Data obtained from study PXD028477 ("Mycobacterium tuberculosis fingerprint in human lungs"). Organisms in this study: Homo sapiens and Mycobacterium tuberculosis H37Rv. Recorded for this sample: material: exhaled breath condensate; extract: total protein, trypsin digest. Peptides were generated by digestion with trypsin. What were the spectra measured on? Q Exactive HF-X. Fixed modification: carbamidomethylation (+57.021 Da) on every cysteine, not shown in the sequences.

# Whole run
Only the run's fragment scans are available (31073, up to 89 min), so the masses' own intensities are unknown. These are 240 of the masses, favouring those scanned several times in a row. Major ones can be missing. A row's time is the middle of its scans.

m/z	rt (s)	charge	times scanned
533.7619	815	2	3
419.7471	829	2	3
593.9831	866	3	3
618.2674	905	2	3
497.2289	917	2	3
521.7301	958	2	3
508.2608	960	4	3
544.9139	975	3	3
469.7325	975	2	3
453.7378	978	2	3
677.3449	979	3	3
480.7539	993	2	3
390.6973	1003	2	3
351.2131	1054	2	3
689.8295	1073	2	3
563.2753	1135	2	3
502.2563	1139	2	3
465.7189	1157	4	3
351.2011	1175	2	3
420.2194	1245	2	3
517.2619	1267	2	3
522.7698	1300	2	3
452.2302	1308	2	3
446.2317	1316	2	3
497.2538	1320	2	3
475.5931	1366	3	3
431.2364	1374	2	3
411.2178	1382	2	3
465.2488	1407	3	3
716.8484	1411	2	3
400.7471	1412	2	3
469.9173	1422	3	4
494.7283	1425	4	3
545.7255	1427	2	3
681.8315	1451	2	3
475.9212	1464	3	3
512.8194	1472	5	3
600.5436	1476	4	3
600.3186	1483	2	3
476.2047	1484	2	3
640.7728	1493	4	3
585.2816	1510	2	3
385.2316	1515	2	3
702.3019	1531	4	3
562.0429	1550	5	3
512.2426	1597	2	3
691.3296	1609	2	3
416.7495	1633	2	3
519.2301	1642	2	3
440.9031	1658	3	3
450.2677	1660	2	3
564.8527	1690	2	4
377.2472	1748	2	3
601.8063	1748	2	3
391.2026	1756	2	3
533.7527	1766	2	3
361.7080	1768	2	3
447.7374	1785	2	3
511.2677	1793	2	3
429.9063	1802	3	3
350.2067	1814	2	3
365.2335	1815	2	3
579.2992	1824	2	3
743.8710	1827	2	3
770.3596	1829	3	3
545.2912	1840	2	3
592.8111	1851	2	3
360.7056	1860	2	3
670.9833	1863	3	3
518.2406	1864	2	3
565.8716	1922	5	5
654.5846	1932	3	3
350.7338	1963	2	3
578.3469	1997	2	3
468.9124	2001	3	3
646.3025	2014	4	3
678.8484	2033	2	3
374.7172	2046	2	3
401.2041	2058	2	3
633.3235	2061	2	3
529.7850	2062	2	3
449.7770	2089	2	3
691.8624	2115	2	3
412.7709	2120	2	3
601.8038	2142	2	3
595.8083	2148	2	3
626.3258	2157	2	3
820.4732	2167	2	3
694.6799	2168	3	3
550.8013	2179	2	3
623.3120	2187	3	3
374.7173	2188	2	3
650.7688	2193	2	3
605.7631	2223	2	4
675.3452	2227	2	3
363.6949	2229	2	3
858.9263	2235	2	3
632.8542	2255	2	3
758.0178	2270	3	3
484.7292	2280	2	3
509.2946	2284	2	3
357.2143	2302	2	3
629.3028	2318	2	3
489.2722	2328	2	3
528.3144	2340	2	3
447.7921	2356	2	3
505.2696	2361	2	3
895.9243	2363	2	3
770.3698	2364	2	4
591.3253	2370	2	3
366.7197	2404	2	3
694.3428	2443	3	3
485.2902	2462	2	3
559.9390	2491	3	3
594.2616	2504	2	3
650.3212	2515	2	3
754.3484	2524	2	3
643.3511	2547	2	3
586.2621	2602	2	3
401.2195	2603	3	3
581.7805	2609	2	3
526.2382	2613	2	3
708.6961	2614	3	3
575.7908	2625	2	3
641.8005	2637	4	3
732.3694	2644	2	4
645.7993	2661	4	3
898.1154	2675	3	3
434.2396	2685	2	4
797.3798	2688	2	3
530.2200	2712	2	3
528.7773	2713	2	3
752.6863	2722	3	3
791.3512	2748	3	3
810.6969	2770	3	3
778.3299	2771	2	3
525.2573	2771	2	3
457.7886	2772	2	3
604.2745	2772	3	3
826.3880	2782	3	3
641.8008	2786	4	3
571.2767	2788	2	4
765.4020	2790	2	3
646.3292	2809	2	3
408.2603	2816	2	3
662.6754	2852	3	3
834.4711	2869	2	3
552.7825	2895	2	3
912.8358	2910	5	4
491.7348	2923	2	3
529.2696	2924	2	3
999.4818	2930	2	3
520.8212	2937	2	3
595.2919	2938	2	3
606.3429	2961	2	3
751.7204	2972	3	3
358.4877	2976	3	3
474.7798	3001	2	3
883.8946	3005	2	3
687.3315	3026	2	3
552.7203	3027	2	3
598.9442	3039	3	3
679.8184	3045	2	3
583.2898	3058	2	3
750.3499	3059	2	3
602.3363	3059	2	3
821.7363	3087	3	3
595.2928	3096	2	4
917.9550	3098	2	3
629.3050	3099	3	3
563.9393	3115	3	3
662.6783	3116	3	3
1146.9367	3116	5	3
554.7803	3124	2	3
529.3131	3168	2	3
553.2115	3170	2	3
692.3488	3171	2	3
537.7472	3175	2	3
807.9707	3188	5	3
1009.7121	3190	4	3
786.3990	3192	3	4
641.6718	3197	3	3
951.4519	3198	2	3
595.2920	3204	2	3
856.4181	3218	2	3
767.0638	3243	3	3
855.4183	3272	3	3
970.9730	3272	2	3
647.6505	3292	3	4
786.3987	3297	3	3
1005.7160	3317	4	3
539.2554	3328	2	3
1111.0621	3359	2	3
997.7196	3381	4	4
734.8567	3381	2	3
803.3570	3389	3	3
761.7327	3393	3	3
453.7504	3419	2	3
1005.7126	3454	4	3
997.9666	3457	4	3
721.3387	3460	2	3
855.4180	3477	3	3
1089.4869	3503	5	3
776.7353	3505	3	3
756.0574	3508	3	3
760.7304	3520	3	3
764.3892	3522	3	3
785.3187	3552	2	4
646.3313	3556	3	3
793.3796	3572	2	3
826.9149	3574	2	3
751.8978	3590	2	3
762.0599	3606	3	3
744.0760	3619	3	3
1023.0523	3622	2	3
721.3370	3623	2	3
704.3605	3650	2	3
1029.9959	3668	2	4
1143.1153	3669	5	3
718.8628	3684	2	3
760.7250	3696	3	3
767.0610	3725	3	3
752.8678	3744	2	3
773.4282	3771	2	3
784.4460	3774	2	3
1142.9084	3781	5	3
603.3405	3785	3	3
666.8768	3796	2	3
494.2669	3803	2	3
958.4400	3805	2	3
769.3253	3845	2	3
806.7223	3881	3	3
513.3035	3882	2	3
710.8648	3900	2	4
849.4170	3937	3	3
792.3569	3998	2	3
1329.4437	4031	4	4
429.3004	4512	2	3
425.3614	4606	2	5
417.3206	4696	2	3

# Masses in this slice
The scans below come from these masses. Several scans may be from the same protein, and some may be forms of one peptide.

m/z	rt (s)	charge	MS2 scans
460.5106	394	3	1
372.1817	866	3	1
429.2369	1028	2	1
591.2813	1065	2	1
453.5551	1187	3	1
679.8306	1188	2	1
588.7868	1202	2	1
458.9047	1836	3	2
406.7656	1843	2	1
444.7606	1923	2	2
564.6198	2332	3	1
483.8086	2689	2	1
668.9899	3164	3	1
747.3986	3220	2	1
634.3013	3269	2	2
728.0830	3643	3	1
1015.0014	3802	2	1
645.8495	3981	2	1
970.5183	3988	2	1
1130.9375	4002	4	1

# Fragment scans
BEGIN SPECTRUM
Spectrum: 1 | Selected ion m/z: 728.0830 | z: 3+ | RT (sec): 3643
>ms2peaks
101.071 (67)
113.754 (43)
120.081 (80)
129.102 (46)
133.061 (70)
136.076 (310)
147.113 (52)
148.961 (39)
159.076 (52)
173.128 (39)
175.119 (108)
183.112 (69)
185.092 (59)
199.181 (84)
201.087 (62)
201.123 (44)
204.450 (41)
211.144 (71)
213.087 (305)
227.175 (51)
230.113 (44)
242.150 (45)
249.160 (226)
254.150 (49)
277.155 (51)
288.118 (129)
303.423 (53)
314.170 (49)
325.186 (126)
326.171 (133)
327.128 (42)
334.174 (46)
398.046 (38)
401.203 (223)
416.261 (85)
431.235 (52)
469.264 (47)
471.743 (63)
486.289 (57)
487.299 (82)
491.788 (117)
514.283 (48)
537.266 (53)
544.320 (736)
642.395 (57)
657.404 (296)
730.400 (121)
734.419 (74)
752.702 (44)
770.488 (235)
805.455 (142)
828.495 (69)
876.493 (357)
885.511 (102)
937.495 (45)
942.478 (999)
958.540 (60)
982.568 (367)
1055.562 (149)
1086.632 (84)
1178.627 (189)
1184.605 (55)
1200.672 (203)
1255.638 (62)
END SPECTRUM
Top candidate: LLQELHAAPLNPDLLGAAVAR (prob. 0.99)
Ion assignments: 101.07 imm. Q | 175.12 y1 | 199.18 a2 | 227.18 b2 | 242.15 internal LGA | 325.19 internal PLN | 326.17 internal PDL | 327.13 internal NPD | 416.26 y4 | 487.30 y5 | 491.79 y10 2+ | 537.27 internal PLNPD | 544.32 y6 | 657.40 y7 | 734.42 b6 | 770.49 y8 | 805.46 b7 | 876.49 b8 | 885.51 y9 | 982.57 y10 | 1086.63 b10 | 1200.67 b11

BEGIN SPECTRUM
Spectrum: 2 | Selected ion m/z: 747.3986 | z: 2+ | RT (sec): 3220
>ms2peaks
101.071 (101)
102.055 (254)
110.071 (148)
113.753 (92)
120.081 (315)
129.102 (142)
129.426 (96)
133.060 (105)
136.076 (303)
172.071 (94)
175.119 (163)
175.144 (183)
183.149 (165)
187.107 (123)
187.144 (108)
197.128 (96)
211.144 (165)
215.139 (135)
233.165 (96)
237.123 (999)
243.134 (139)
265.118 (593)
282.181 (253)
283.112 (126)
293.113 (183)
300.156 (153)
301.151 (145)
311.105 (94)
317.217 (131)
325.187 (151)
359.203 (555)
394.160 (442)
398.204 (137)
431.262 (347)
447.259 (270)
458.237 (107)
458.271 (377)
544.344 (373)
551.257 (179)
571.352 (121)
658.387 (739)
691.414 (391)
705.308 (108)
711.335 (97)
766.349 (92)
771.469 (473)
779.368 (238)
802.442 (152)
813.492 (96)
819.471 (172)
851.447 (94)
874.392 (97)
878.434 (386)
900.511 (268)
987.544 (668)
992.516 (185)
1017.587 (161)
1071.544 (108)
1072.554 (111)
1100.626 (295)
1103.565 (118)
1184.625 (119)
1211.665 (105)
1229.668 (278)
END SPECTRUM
Top candidate: TYELSEISIVPSR (prob. 0.99)
Ion assignments: 102.06 imm. E | 136.08 imm. Y | 175.12 y1 | 197.13 internal VP | 215.14 internal EL-CO | 237.12 a2 | 243.13 internal EL | 265.12 b2 | 293.11 internal YE | 359.20 y3 | 394.16 b3 | 458.27 y4 | 571.35 y5 | 658.39 y6 | 705.31 b6-H2O | 771.47 y7 | 900.51 y8 | 987.54 y9 | 1100.63 y10 | 1211.67 y11-H2O | 1229.67 y11

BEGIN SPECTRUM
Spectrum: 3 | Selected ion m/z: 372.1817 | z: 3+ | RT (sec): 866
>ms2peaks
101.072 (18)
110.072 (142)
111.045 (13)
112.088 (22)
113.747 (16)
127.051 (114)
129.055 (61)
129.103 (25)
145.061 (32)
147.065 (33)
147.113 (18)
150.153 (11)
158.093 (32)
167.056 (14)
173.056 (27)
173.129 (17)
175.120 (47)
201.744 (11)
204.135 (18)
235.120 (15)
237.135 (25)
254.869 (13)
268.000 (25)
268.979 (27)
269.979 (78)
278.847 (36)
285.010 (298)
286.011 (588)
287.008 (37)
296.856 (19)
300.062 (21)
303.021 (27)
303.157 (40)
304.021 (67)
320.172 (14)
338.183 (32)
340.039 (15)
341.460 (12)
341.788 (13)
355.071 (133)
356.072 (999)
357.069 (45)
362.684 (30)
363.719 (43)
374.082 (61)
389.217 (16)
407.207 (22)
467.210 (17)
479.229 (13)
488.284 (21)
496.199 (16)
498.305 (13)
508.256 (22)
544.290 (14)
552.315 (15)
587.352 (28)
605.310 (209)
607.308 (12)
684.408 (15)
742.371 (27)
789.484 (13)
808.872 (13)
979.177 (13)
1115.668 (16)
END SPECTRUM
Top candidate: GDTVHPTTMR (prob. 0.99)
Ion assignments: 110.07 imm. H | 112.09 imm. R-NH3 | 145.06 a2 | 158.09 y1-NH3 | 173.06 b2 | 175.12 y1 | 303.16 y5 2+ | 362.68 y6-H2O 2+ | 407.21 y3 | 508.26 y4 | 605.31 y5 | 742.37 y6

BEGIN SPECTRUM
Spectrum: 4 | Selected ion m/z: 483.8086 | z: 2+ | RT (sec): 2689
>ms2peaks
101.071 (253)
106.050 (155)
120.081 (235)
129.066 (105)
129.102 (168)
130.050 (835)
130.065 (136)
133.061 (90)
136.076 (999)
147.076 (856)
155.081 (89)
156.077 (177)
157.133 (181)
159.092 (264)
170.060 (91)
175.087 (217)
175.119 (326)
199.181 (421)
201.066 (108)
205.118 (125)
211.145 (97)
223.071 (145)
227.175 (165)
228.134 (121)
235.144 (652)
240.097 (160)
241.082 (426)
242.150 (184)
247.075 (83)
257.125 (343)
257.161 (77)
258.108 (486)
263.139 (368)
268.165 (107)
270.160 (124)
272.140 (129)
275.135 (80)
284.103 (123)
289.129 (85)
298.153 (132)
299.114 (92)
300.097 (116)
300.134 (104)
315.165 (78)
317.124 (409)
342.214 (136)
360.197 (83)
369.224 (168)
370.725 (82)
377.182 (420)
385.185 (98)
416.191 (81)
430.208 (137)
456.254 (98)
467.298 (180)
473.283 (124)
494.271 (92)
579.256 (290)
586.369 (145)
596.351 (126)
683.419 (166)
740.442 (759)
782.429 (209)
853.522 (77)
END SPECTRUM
Top candidate: LLGPLLQGR (prob. 0.99)
Ion assignments: 101.07 imm. Q | 175.12 y1 | 199.18 a2 | 227.18 b2 | 342.21 y6 2+ | 360.20 y3 | 370.73 y7 2+ | 456.25 y4-NH3 | 473.28 y4 | 586.37 y5 | 683.42 y6 | 740.44 y7 | 853.52 y8

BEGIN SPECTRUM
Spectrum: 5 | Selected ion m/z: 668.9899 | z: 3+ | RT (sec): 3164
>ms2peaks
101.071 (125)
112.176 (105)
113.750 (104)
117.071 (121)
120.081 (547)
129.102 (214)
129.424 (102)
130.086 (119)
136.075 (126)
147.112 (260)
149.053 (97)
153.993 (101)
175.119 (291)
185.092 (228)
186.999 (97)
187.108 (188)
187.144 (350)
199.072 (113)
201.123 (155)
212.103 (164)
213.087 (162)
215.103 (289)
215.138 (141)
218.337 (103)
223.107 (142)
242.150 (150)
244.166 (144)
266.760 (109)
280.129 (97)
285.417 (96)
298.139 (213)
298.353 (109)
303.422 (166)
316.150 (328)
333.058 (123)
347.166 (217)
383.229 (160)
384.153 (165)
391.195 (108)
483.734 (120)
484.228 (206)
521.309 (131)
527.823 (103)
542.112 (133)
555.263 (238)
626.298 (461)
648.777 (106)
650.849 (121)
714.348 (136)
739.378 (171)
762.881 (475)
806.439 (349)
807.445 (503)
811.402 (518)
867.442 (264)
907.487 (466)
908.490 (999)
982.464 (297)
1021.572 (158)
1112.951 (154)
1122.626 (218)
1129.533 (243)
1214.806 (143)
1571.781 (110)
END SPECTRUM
Top candidate: DPNGPPGAGIFDQLAAHGDR (prob. 0.99)
Ion assignments: 101.07 imm. Q | 120.08 imm. F | 175.12 y1 | 185.09 a2 | 213.09 b2 | 242.15 internal AGI | 347.17 y3 | 384.15 b4 | 484.23 y4 | 555.26 y5 | 626.30 y6 | 714.35 y14 2+ | 739.38 y7 | 762.88 y15 2+ | 811.40 y16 2+ | 867.44 y8 | 982.46 y9 | 1129.53 y10
Probable second peptide in the scan: VDTLTGEVNFLK (2+, m/z 668.36): 147.11 y1 | 215.10 b2 | 316.15 b3 | 521.31 y4 | 806.44 y7 | 907.49 y8

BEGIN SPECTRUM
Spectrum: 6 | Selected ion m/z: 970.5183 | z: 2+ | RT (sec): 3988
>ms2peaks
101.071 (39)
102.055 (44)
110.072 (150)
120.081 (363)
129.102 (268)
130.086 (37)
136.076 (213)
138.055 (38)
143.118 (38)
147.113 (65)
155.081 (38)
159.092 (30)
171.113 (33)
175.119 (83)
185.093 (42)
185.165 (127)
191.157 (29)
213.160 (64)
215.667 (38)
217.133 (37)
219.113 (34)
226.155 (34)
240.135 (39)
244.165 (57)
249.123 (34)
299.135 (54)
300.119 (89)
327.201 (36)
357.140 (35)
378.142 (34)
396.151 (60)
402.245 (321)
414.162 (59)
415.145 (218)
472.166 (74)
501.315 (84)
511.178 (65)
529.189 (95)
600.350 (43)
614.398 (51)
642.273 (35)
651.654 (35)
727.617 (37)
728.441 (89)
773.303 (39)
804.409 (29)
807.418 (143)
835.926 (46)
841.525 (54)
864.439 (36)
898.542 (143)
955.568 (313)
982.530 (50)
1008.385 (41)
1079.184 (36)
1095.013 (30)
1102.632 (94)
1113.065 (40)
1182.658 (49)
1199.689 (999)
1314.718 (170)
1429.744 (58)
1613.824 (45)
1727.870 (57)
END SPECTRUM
Top candidate: VLGGPSDDPFGGLNLVGGLR (prob. 0.99)
Ion assignments: 120.08 imm. F | 143.12 internal LG-CO | 155.08 internal GP | 171.11 internal LG | 175.12 y1 | 185.09 internal PS | 185.17 a2 | 213.16 b2 | 299.14 internal GGPS | 300.12 internal PSD | 327.20 b4 | 357.14 internal GPSD | 402.25 y4 | 415.15 internal PSDD | 501.32 y5 | 600.35 y12 2+ | 614.40 y6 | 728.44 y7 | 807.42 y16 2+ | 835.93 y17 2+ | 841.53 y8 | 864.44 y18 2+ | 898.54 y9 | 955.57 y10 | 1102.63 y11 | 1182.66 y12-NH3 | 1199.69 y12 | 1314.72 y13 | 1429.74 y14 | 1613.82 y16 | 1727.87 y18

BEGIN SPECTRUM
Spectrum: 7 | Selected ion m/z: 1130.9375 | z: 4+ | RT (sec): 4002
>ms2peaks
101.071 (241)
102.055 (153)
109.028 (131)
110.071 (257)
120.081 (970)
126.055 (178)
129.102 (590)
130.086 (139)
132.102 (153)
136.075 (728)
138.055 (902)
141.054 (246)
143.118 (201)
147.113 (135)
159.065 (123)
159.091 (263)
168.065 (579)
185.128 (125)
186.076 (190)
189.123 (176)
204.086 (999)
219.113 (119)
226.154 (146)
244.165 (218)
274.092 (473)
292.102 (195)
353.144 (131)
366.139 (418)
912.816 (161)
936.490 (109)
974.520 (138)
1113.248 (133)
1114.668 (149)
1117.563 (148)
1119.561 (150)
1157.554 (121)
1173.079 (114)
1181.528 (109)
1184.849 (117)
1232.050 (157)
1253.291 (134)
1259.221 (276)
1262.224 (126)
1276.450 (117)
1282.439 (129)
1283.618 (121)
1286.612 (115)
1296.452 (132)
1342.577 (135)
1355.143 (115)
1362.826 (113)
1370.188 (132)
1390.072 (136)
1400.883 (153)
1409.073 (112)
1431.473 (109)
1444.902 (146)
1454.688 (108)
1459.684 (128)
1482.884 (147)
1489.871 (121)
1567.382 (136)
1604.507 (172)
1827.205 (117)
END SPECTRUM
Top candidate: unassigned

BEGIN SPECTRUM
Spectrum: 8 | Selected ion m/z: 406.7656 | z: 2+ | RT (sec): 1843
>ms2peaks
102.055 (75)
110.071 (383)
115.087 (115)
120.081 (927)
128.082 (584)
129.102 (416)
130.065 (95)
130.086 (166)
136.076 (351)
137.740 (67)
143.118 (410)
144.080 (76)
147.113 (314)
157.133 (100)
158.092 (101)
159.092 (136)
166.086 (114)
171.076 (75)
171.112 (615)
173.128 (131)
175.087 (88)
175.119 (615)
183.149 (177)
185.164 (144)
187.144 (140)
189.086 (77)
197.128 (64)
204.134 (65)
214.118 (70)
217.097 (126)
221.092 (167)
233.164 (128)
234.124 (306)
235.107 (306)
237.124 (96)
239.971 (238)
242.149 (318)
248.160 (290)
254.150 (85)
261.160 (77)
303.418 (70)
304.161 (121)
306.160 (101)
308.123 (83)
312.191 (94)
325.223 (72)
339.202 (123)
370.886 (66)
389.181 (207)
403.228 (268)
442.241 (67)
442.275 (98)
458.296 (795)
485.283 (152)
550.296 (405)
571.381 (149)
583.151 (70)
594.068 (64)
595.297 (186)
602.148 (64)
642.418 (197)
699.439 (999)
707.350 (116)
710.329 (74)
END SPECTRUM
Top candidate: IGALPITK (prob. 0.99)
Ion assignments: 129.10 y1-H2O | 130.09 y1-NH3 | 143.12 a2 | 147.11 y1 | 171.11 b2 | 242.15 b3 | 248.16 y2 | 312.19 internal PIT | 339.20 internal GALP | 458.30 y4 | 571.38 y5 | 642.42 y6 | 699.44 y7

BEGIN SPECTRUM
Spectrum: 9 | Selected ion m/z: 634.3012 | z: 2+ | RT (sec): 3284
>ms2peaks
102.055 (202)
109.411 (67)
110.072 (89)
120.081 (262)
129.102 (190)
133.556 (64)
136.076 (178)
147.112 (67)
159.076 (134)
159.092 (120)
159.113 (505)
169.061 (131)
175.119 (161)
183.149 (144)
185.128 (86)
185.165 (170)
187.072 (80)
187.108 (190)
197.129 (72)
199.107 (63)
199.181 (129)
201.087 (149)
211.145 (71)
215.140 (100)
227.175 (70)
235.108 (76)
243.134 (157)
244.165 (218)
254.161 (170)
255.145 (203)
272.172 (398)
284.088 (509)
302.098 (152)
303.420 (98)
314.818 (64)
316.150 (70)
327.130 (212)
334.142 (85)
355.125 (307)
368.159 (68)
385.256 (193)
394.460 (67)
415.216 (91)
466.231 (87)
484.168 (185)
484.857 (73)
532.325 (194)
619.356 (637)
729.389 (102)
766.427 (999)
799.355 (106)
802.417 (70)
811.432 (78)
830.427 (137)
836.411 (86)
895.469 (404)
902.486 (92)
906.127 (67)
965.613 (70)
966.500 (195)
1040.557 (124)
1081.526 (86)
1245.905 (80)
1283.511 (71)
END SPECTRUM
Top candidate: EGDAEFSFLPR (prob. 0.99)
Ion assignments: 102.06 a1 | 120.08 imm. F | 159.08 a2 | 169.06 b2-H2O | 175.12 y1 | 183.15 internal LP-CO | 187.07 b2 | 201.09 internal AE | 211.15 internal LP | 235.11 internal FS | 254.16 y2-H2O | 255.15 y2-NH3 | 272.17 y2 | 284.09 b3-H2O | 302.10 b3 | 355.13 b4-H2O | 385.26 y3 | 484.17 b5-H2O | 532.33 y4 | 619.36 y5 | 766.43 y6 | 895.47 y7 | 966.50 y8 | 1081.53 y9

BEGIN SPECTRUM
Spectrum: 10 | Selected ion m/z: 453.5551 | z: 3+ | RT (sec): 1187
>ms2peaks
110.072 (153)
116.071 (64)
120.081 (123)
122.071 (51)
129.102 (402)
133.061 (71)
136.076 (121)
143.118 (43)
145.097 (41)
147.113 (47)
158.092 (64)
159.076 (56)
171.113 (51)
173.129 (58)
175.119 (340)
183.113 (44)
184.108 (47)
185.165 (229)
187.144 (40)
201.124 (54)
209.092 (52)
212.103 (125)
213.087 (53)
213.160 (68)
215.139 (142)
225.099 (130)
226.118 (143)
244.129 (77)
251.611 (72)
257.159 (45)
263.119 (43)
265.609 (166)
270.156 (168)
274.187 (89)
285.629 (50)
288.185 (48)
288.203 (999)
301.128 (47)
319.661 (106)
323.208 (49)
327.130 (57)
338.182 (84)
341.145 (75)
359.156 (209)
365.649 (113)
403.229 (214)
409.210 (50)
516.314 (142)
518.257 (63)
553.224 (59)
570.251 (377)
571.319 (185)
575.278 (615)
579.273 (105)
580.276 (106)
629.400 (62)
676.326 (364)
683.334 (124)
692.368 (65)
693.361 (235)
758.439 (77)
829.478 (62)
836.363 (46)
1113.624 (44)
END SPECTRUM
Top candidate: DKDPNLTGDDIR (prob. 0.99)
Ion assignments: 158.09 y1-NH3 | 159.08 internal TG | 175.12 y1 | 184.11 internal PN-CO | 187.14 internal LT-CO | 212.10 internal PN | 213.09 internal DP | 215.14 internal LT | 226.12 b2-H2O | 244.13 b2 | 285.63 b5 2+ | 288.20 y2 | 327.13 internal DPN | 341.15 b3-H2O | 359.16 b3 | 403.23 y3 | 518.26 y4 | 553.22 b5-NH3 | 570.25 b5 | 575.28 y5 | 676.33 y6 | 683.33 b6

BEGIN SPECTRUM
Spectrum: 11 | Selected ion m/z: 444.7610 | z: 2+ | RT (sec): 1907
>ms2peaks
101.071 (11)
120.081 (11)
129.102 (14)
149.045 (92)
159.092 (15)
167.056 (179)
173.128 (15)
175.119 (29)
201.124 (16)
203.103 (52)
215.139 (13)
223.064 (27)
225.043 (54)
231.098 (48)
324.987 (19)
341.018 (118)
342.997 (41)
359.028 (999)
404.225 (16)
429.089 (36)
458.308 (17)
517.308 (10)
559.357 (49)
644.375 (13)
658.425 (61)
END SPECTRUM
Top candidate: TEVTGLLR (prob. 0.90)
Ion assignments: 175.12 y1 | 203.10 a2 | 231.10 b2 | 458.31 y4 | 559.36 y5 | 658.43 y6

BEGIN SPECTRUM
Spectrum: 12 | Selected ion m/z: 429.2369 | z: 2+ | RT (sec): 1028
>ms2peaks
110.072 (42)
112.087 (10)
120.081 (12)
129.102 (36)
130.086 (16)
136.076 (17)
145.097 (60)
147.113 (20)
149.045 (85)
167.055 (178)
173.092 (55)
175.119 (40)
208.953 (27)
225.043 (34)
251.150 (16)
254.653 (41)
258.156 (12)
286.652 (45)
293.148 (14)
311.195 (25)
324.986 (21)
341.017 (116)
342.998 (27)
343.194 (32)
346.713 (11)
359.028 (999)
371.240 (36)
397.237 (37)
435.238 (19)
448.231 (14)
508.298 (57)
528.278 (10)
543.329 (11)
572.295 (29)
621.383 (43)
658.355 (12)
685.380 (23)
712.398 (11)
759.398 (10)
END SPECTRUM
Top candidate: TALHLM[+15.9949]R (prob. 0.90)
Ion assignments: 110.07 imm. H | 112.09 imm. R-NH3 | 145.10 a2 | 173.09 b2 | 175.12 y1 | 254.65 y4-CH4SO 2+ | 258.16 y2-CH4SO | 286.65 y4 2+ | 311.20 y5-CH4SO 2+ | 343.19 y5 2+ | 371.24 y3-CH4SO | 397.24 precursor-CH4SO 2+ | 435.24 y3 | 508.30 y4-CH4SO | 572.30 y4 | 621.38 y5-CH4SO | 685.38 y5

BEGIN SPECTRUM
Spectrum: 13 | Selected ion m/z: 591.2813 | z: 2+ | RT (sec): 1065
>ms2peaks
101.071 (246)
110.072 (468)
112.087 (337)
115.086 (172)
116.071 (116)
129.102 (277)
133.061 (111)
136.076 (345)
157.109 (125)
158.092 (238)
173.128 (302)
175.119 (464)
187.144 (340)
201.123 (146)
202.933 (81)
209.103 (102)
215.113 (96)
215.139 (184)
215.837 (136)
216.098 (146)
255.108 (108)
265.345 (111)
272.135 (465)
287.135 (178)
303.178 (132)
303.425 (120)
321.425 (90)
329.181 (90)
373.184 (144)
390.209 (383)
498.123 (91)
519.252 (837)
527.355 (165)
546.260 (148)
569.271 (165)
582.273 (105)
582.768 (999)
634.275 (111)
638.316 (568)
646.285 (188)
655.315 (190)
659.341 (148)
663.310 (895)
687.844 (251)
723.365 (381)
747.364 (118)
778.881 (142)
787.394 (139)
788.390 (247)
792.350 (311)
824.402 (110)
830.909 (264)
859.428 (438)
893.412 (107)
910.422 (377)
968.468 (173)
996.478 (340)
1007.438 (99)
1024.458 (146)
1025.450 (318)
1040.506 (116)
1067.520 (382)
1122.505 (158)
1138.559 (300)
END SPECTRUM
Top candidate: RDYLDETGGR (prob. 0.99)
Ion assignments: 112.09 imm. R-NH3 | 136.08 imm. Y | 157.11 y1-H2O | 158.09 y1-NH3 | 175.12 y1 | 215.11 y2-NH3 | 216.10 internal TGG | 255.11 b2-NH3 | 272.14 b2 | 373.18 y4-NH3 | 390.21 y4 | 519.25 y5 | 582.27 precursor-H2O 2+ | 582.77 precursor-NH3 2+ | 634.28 y6 | 646.29 b5-NH3 | 663.31 b5 | 747.36 y7 | 792.35 b6 | 910.42 y8 | 1007.44 b9 | 1025.45 y9
Probable second peptide in the scan: ISQAVHAAHAEINEAGR (3+, m/z 591.97): 201.12 b2 | 303.18 y3 | 329.18 b3 | 546.26 y5 | 788.39 y7 | 859.43 y8 | 996.48 y9 | 1067.52 y10 | 1138.56 y11

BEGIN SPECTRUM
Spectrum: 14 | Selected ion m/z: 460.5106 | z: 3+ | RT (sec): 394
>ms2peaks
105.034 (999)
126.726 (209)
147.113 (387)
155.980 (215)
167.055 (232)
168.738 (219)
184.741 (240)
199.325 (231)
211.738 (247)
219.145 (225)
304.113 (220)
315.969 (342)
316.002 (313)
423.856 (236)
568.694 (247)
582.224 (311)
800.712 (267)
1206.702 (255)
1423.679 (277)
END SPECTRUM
Top candidate: unknown

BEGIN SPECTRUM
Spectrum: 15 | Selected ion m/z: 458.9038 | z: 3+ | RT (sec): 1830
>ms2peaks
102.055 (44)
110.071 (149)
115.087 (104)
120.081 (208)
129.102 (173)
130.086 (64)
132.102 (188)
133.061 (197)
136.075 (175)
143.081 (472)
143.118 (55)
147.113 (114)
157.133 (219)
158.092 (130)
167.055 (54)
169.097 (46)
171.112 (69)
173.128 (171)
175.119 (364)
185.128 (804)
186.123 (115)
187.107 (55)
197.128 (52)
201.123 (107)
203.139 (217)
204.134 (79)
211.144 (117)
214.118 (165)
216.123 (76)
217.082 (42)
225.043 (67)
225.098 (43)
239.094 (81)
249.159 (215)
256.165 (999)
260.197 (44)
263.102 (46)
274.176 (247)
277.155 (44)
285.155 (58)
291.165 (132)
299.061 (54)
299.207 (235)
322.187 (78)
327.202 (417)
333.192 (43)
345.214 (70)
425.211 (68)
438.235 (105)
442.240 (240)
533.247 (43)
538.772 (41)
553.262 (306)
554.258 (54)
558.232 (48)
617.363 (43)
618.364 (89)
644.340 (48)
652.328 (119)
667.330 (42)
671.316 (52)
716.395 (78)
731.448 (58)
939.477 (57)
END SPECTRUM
Top candidate: NAIHSSIVDFSGK (prob. 0.99)
Ion assignments: 110.07 imm. H | 120.08 imm. F | 129.10 y1-H2O | 130.09 y1-NH3 | 147.11 y1 | 158.09 a2 | 186.12 y2-H2O | 187.11 y2-NH3 | 204.13 y2 | 291.17 y3 | 438.24 y4 | 538.77 y10 2+ | 553.26 y5 | 652.33 y6 | 939.48 y9

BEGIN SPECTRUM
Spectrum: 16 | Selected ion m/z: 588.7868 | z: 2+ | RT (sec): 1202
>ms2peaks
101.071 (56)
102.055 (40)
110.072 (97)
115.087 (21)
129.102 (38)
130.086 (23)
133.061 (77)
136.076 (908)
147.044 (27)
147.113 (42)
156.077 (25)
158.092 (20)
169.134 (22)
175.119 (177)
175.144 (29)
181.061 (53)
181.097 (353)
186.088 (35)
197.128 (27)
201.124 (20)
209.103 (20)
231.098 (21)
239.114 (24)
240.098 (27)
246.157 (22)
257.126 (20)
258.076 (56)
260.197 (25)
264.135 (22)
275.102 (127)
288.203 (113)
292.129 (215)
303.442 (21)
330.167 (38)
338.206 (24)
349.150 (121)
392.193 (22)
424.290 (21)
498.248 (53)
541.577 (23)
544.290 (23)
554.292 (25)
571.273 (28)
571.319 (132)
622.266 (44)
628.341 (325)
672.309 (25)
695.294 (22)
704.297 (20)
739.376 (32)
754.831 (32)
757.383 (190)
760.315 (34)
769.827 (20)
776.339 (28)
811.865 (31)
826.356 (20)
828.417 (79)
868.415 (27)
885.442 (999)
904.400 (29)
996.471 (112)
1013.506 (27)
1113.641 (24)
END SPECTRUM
Top candidate: YQGAEGPGELR (prob. 0.99)
Ion assignments: 101.07 imm. Q | 102.06 imm. E | 136.08 imm. Y | 158.09 y1-NH3 | 175.12 y1 | 186.09 internal QG | 257.13 internal QGA | 264.14 a2 | 275.10 b2-NH3 | 288.20 y2 | 292.13 b2 | 349.15 b3 | 498.25 y10-H2O 2+ | 554.29 y5-NH3 | 571.32 y5 | 628.34 y6 | 739.38 y7-H2O | 757.38 y7 | 828.42 y8 | 868.42 y9-NH3 | 885.44 y9 | 996.47 y10-NH3 | 1013.51 y10

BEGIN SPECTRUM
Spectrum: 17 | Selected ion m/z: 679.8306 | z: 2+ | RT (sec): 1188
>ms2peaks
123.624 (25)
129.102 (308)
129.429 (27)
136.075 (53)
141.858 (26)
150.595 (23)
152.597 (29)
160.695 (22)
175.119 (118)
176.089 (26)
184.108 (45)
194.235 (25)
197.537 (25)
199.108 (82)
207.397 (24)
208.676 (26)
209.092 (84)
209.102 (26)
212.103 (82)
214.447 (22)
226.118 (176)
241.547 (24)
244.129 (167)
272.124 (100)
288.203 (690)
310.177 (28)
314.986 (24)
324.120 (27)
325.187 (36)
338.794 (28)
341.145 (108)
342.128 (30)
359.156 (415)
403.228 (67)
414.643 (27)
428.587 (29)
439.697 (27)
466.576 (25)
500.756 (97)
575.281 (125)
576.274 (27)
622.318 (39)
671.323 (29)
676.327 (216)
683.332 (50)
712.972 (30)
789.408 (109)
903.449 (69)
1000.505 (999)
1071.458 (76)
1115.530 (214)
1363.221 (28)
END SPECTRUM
The same neutral mass as scan 10, at another charge and at about the same time. Recurring here: scan 10's b2, b3, b6, y1, y2, y3, y5 and y6.
Top candidate: DKDPNLTGDDIR (prob. 0.99)
Ion assignments: 175.12 y1 | 184.11 internal PN-CO | 212.10 internal PN | 226.12 b2-H2O | 244.13 b2 | 288.20 y2 | 325.19 internal PNL | 341.15 b3-H2O | 342.13 b3-NH3 | 359.16 b3 | 403.23 y3 | 500.76 y9 2+ | 575.28 y5 | 622.32 y11 2+ | 671.32 precursor-NH3 2+ | 676.33 y6 | 683.33 b6 | 789.41 y7 | 903.45 y8 | 1000.51 y9 | 1071.46 b10 | 1115.53 y10

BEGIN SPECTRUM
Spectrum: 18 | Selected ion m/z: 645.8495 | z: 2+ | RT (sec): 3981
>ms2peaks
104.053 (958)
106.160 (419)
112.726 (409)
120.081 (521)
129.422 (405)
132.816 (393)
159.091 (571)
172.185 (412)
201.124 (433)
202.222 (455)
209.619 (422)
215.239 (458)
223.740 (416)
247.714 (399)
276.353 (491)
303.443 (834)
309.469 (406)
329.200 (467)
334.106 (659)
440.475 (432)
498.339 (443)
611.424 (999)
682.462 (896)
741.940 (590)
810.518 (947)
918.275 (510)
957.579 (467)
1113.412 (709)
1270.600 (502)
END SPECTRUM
Top candidate: DSMFQAILPLR (prob. 0.99)
Ion assignments: 104.05 imm. M | 120.08 imm. F | 334.11 b3 | 498.34 y4 | 611.42 y5 | 682.46 y6 | 810.52 y7 | 957.58 y8

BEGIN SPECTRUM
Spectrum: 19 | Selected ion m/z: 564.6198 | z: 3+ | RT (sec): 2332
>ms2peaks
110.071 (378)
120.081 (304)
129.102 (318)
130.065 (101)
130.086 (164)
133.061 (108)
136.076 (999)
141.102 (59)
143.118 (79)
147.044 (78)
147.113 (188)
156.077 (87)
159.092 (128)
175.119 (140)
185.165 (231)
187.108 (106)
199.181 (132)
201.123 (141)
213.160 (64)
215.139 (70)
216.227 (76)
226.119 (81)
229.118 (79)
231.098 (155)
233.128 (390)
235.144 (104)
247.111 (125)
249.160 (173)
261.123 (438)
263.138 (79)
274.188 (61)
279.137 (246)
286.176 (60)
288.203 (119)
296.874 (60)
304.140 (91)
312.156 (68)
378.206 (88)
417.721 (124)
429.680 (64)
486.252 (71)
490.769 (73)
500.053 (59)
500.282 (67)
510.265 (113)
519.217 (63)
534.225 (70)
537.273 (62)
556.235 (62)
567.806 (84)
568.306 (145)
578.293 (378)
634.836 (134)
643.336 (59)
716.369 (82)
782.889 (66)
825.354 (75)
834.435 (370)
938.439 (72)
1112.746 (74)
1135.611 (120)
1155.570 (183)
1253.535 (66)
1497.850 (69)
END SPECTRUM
Top candidate: YPYLPSHPQYDLAK (prob. 0.90)
Ion assignments: 110.07 imm. H | 129.10 y1-H2O | 130.09 y1-NH3 | 136.08 imm. Y | 147.11 y1 | 201.12 y2-NH3 | 226.12 internal PQ | 229.12 internal DL | 233.13 a2 | 261.12 b2 | 417.72 y7 2+ | 486.25 y8 2+ | 510.27 y13 3+ | 537.27 b4 | 578.29 y10 2+ | 634.84 y11 2+ | 716.37 y12 2+ | 834.44 y7 | 1155.57 y10

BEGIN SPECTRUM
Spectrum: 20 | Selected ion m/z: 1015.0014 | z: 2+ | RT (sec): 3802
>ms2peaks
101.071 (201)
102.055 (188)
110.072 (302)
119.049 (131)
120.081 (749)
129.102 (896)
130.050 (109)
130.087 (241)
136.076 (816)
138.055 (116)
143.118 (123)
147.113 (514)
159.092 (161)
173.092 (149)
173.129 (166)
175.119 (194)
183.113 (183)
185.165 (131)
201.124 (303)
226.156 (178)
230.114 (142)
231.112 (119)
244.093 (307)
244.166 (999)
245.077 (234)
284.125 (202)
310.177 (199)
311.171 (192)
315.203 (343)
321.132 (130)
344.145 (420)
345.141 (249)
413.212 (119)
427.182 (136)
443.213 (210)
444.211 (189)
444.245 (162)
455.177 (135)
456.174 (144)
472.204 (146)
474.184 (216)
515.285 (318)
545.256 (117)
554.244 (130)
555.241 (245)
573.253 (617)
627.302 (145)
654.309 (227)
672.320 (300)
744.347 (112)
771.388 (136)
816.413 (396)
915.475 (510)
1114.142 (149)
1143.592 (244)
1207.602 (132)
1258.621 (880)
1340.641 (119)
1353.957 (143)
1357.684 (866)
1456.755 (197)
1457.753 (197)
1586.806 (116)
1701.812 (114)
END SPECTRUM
Top candidate: VTQDEVVDEVVSDVAEAPK (prob. 0.99)
Ion assignments: 101.07 imm. Q | 102.06 imm. E | 129.10 y1-H2O | 130.09 y1-NH3 | 147.11 y1 | 173.13 a2 | 183.11 b2-H2O | 201.12 b2 | 226.16 y2-H2O | 230.11 internal TQ | 244.09 internal QD | 244.17 y2 | 245.08 internal DE | 311.17 b3-H2O | 315.20 y3 | 344.15 internal DEV | 345.14 internal TQD | 427.18 b4-NH3 | 443.21 internal DEVV | 444.21 b4 | 444.25 y4 | 472.20 internal QDEV | 474.18 internal TQDE | 515.29 y5 | 545.26 a5 | 555.24 b5-H2O | 573.25 b5 | 654.31 b6-H2O | 672.32 b6 | 771.39 b7 | 816.41 y8 | 915.48 y9 | 1143.59 y11 | 1258.62 y12 | 1357.68 y13 | 1456.76 y14 | 1457.75 y14 iso1

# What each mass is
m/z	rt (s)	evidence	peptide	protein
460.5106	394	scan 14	not assigned	-
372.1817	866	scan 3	GDTVHPTTMR	Probable oxidoreductase (O65936)
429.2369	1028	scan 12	TALHLM[+15.9949]R	guaB3
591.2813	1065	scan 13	RDYLDETGGR	guaB3
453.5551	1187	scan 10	DKDPNLTGDDIR	gyrB
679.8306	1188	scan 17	DKDPNLTGDDIR	gyrB
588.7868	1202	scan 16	YQGAEGPGELR	Probable oxidoreductase (O65936)
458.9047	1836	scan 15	NAIHSSIVDFSGK	gyrB
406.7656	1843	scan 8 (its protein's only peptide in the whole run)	IGALPITK	Possible transcriptional regulatory protein (I6Y8K3) (rests on one peptide)
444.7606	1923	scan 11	TEVTGLLR	Probable oxidoreductase (O65936)
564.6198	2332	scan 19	YPYLPSHPQYDLAK	metZ
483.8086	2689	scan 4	LLGPLLQGR	Probable oxidoreductase (O65936)
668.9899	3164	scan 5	DPNGPPGAGIFDQLAAHGDR	Probable membrane protein (P71787)
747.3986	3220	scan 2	TYELSEISIVPSR	guaB3
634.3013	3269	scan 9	EGDAEFSFLPR	Probable oxidoreductase (O65936)
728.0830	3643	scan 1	LLQELHAAPLNPDLLGAAVAR	guaB3
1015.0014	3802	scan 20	VTQDEVVDEVVSDVAEAPK	gyrB
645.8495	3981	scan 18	DSMFQAILPLR	gyrB
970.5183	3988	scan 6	VLGGPSDDPFGGLNLVGGLR	guaB3
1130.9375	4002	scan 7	not assigned	-

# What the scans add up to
- Scans 1, 2, 6, 12 and 13: 5 peptides of Uncharacterized oxidoreductase Rv3410c (guaB3, P9WKI5, Mycobacterium tuberculosis). These scans cover residues 13-25, 109-129, 203-209, 250-259 and 333-352 of its 375 residues.
- Scans 3, 4, 9, 11 and 16: 5 peptides of Probable oxidoreductase (Rv1751, O65936, Mycobacterium tuberculosis). These scans cover residues 93-102, 176-183, 193-203, 242-252 and 403-411 of its 460 residues.
- Scans 10, 15, 17, 18 and 20: 4 peptides of DNA gyrase subunit B (gyrB, P9WG45, Mycobacterium tuberculosis). These scans cover residues 213-231, 269-281, 340-351 and 472-482 of its 675 residues.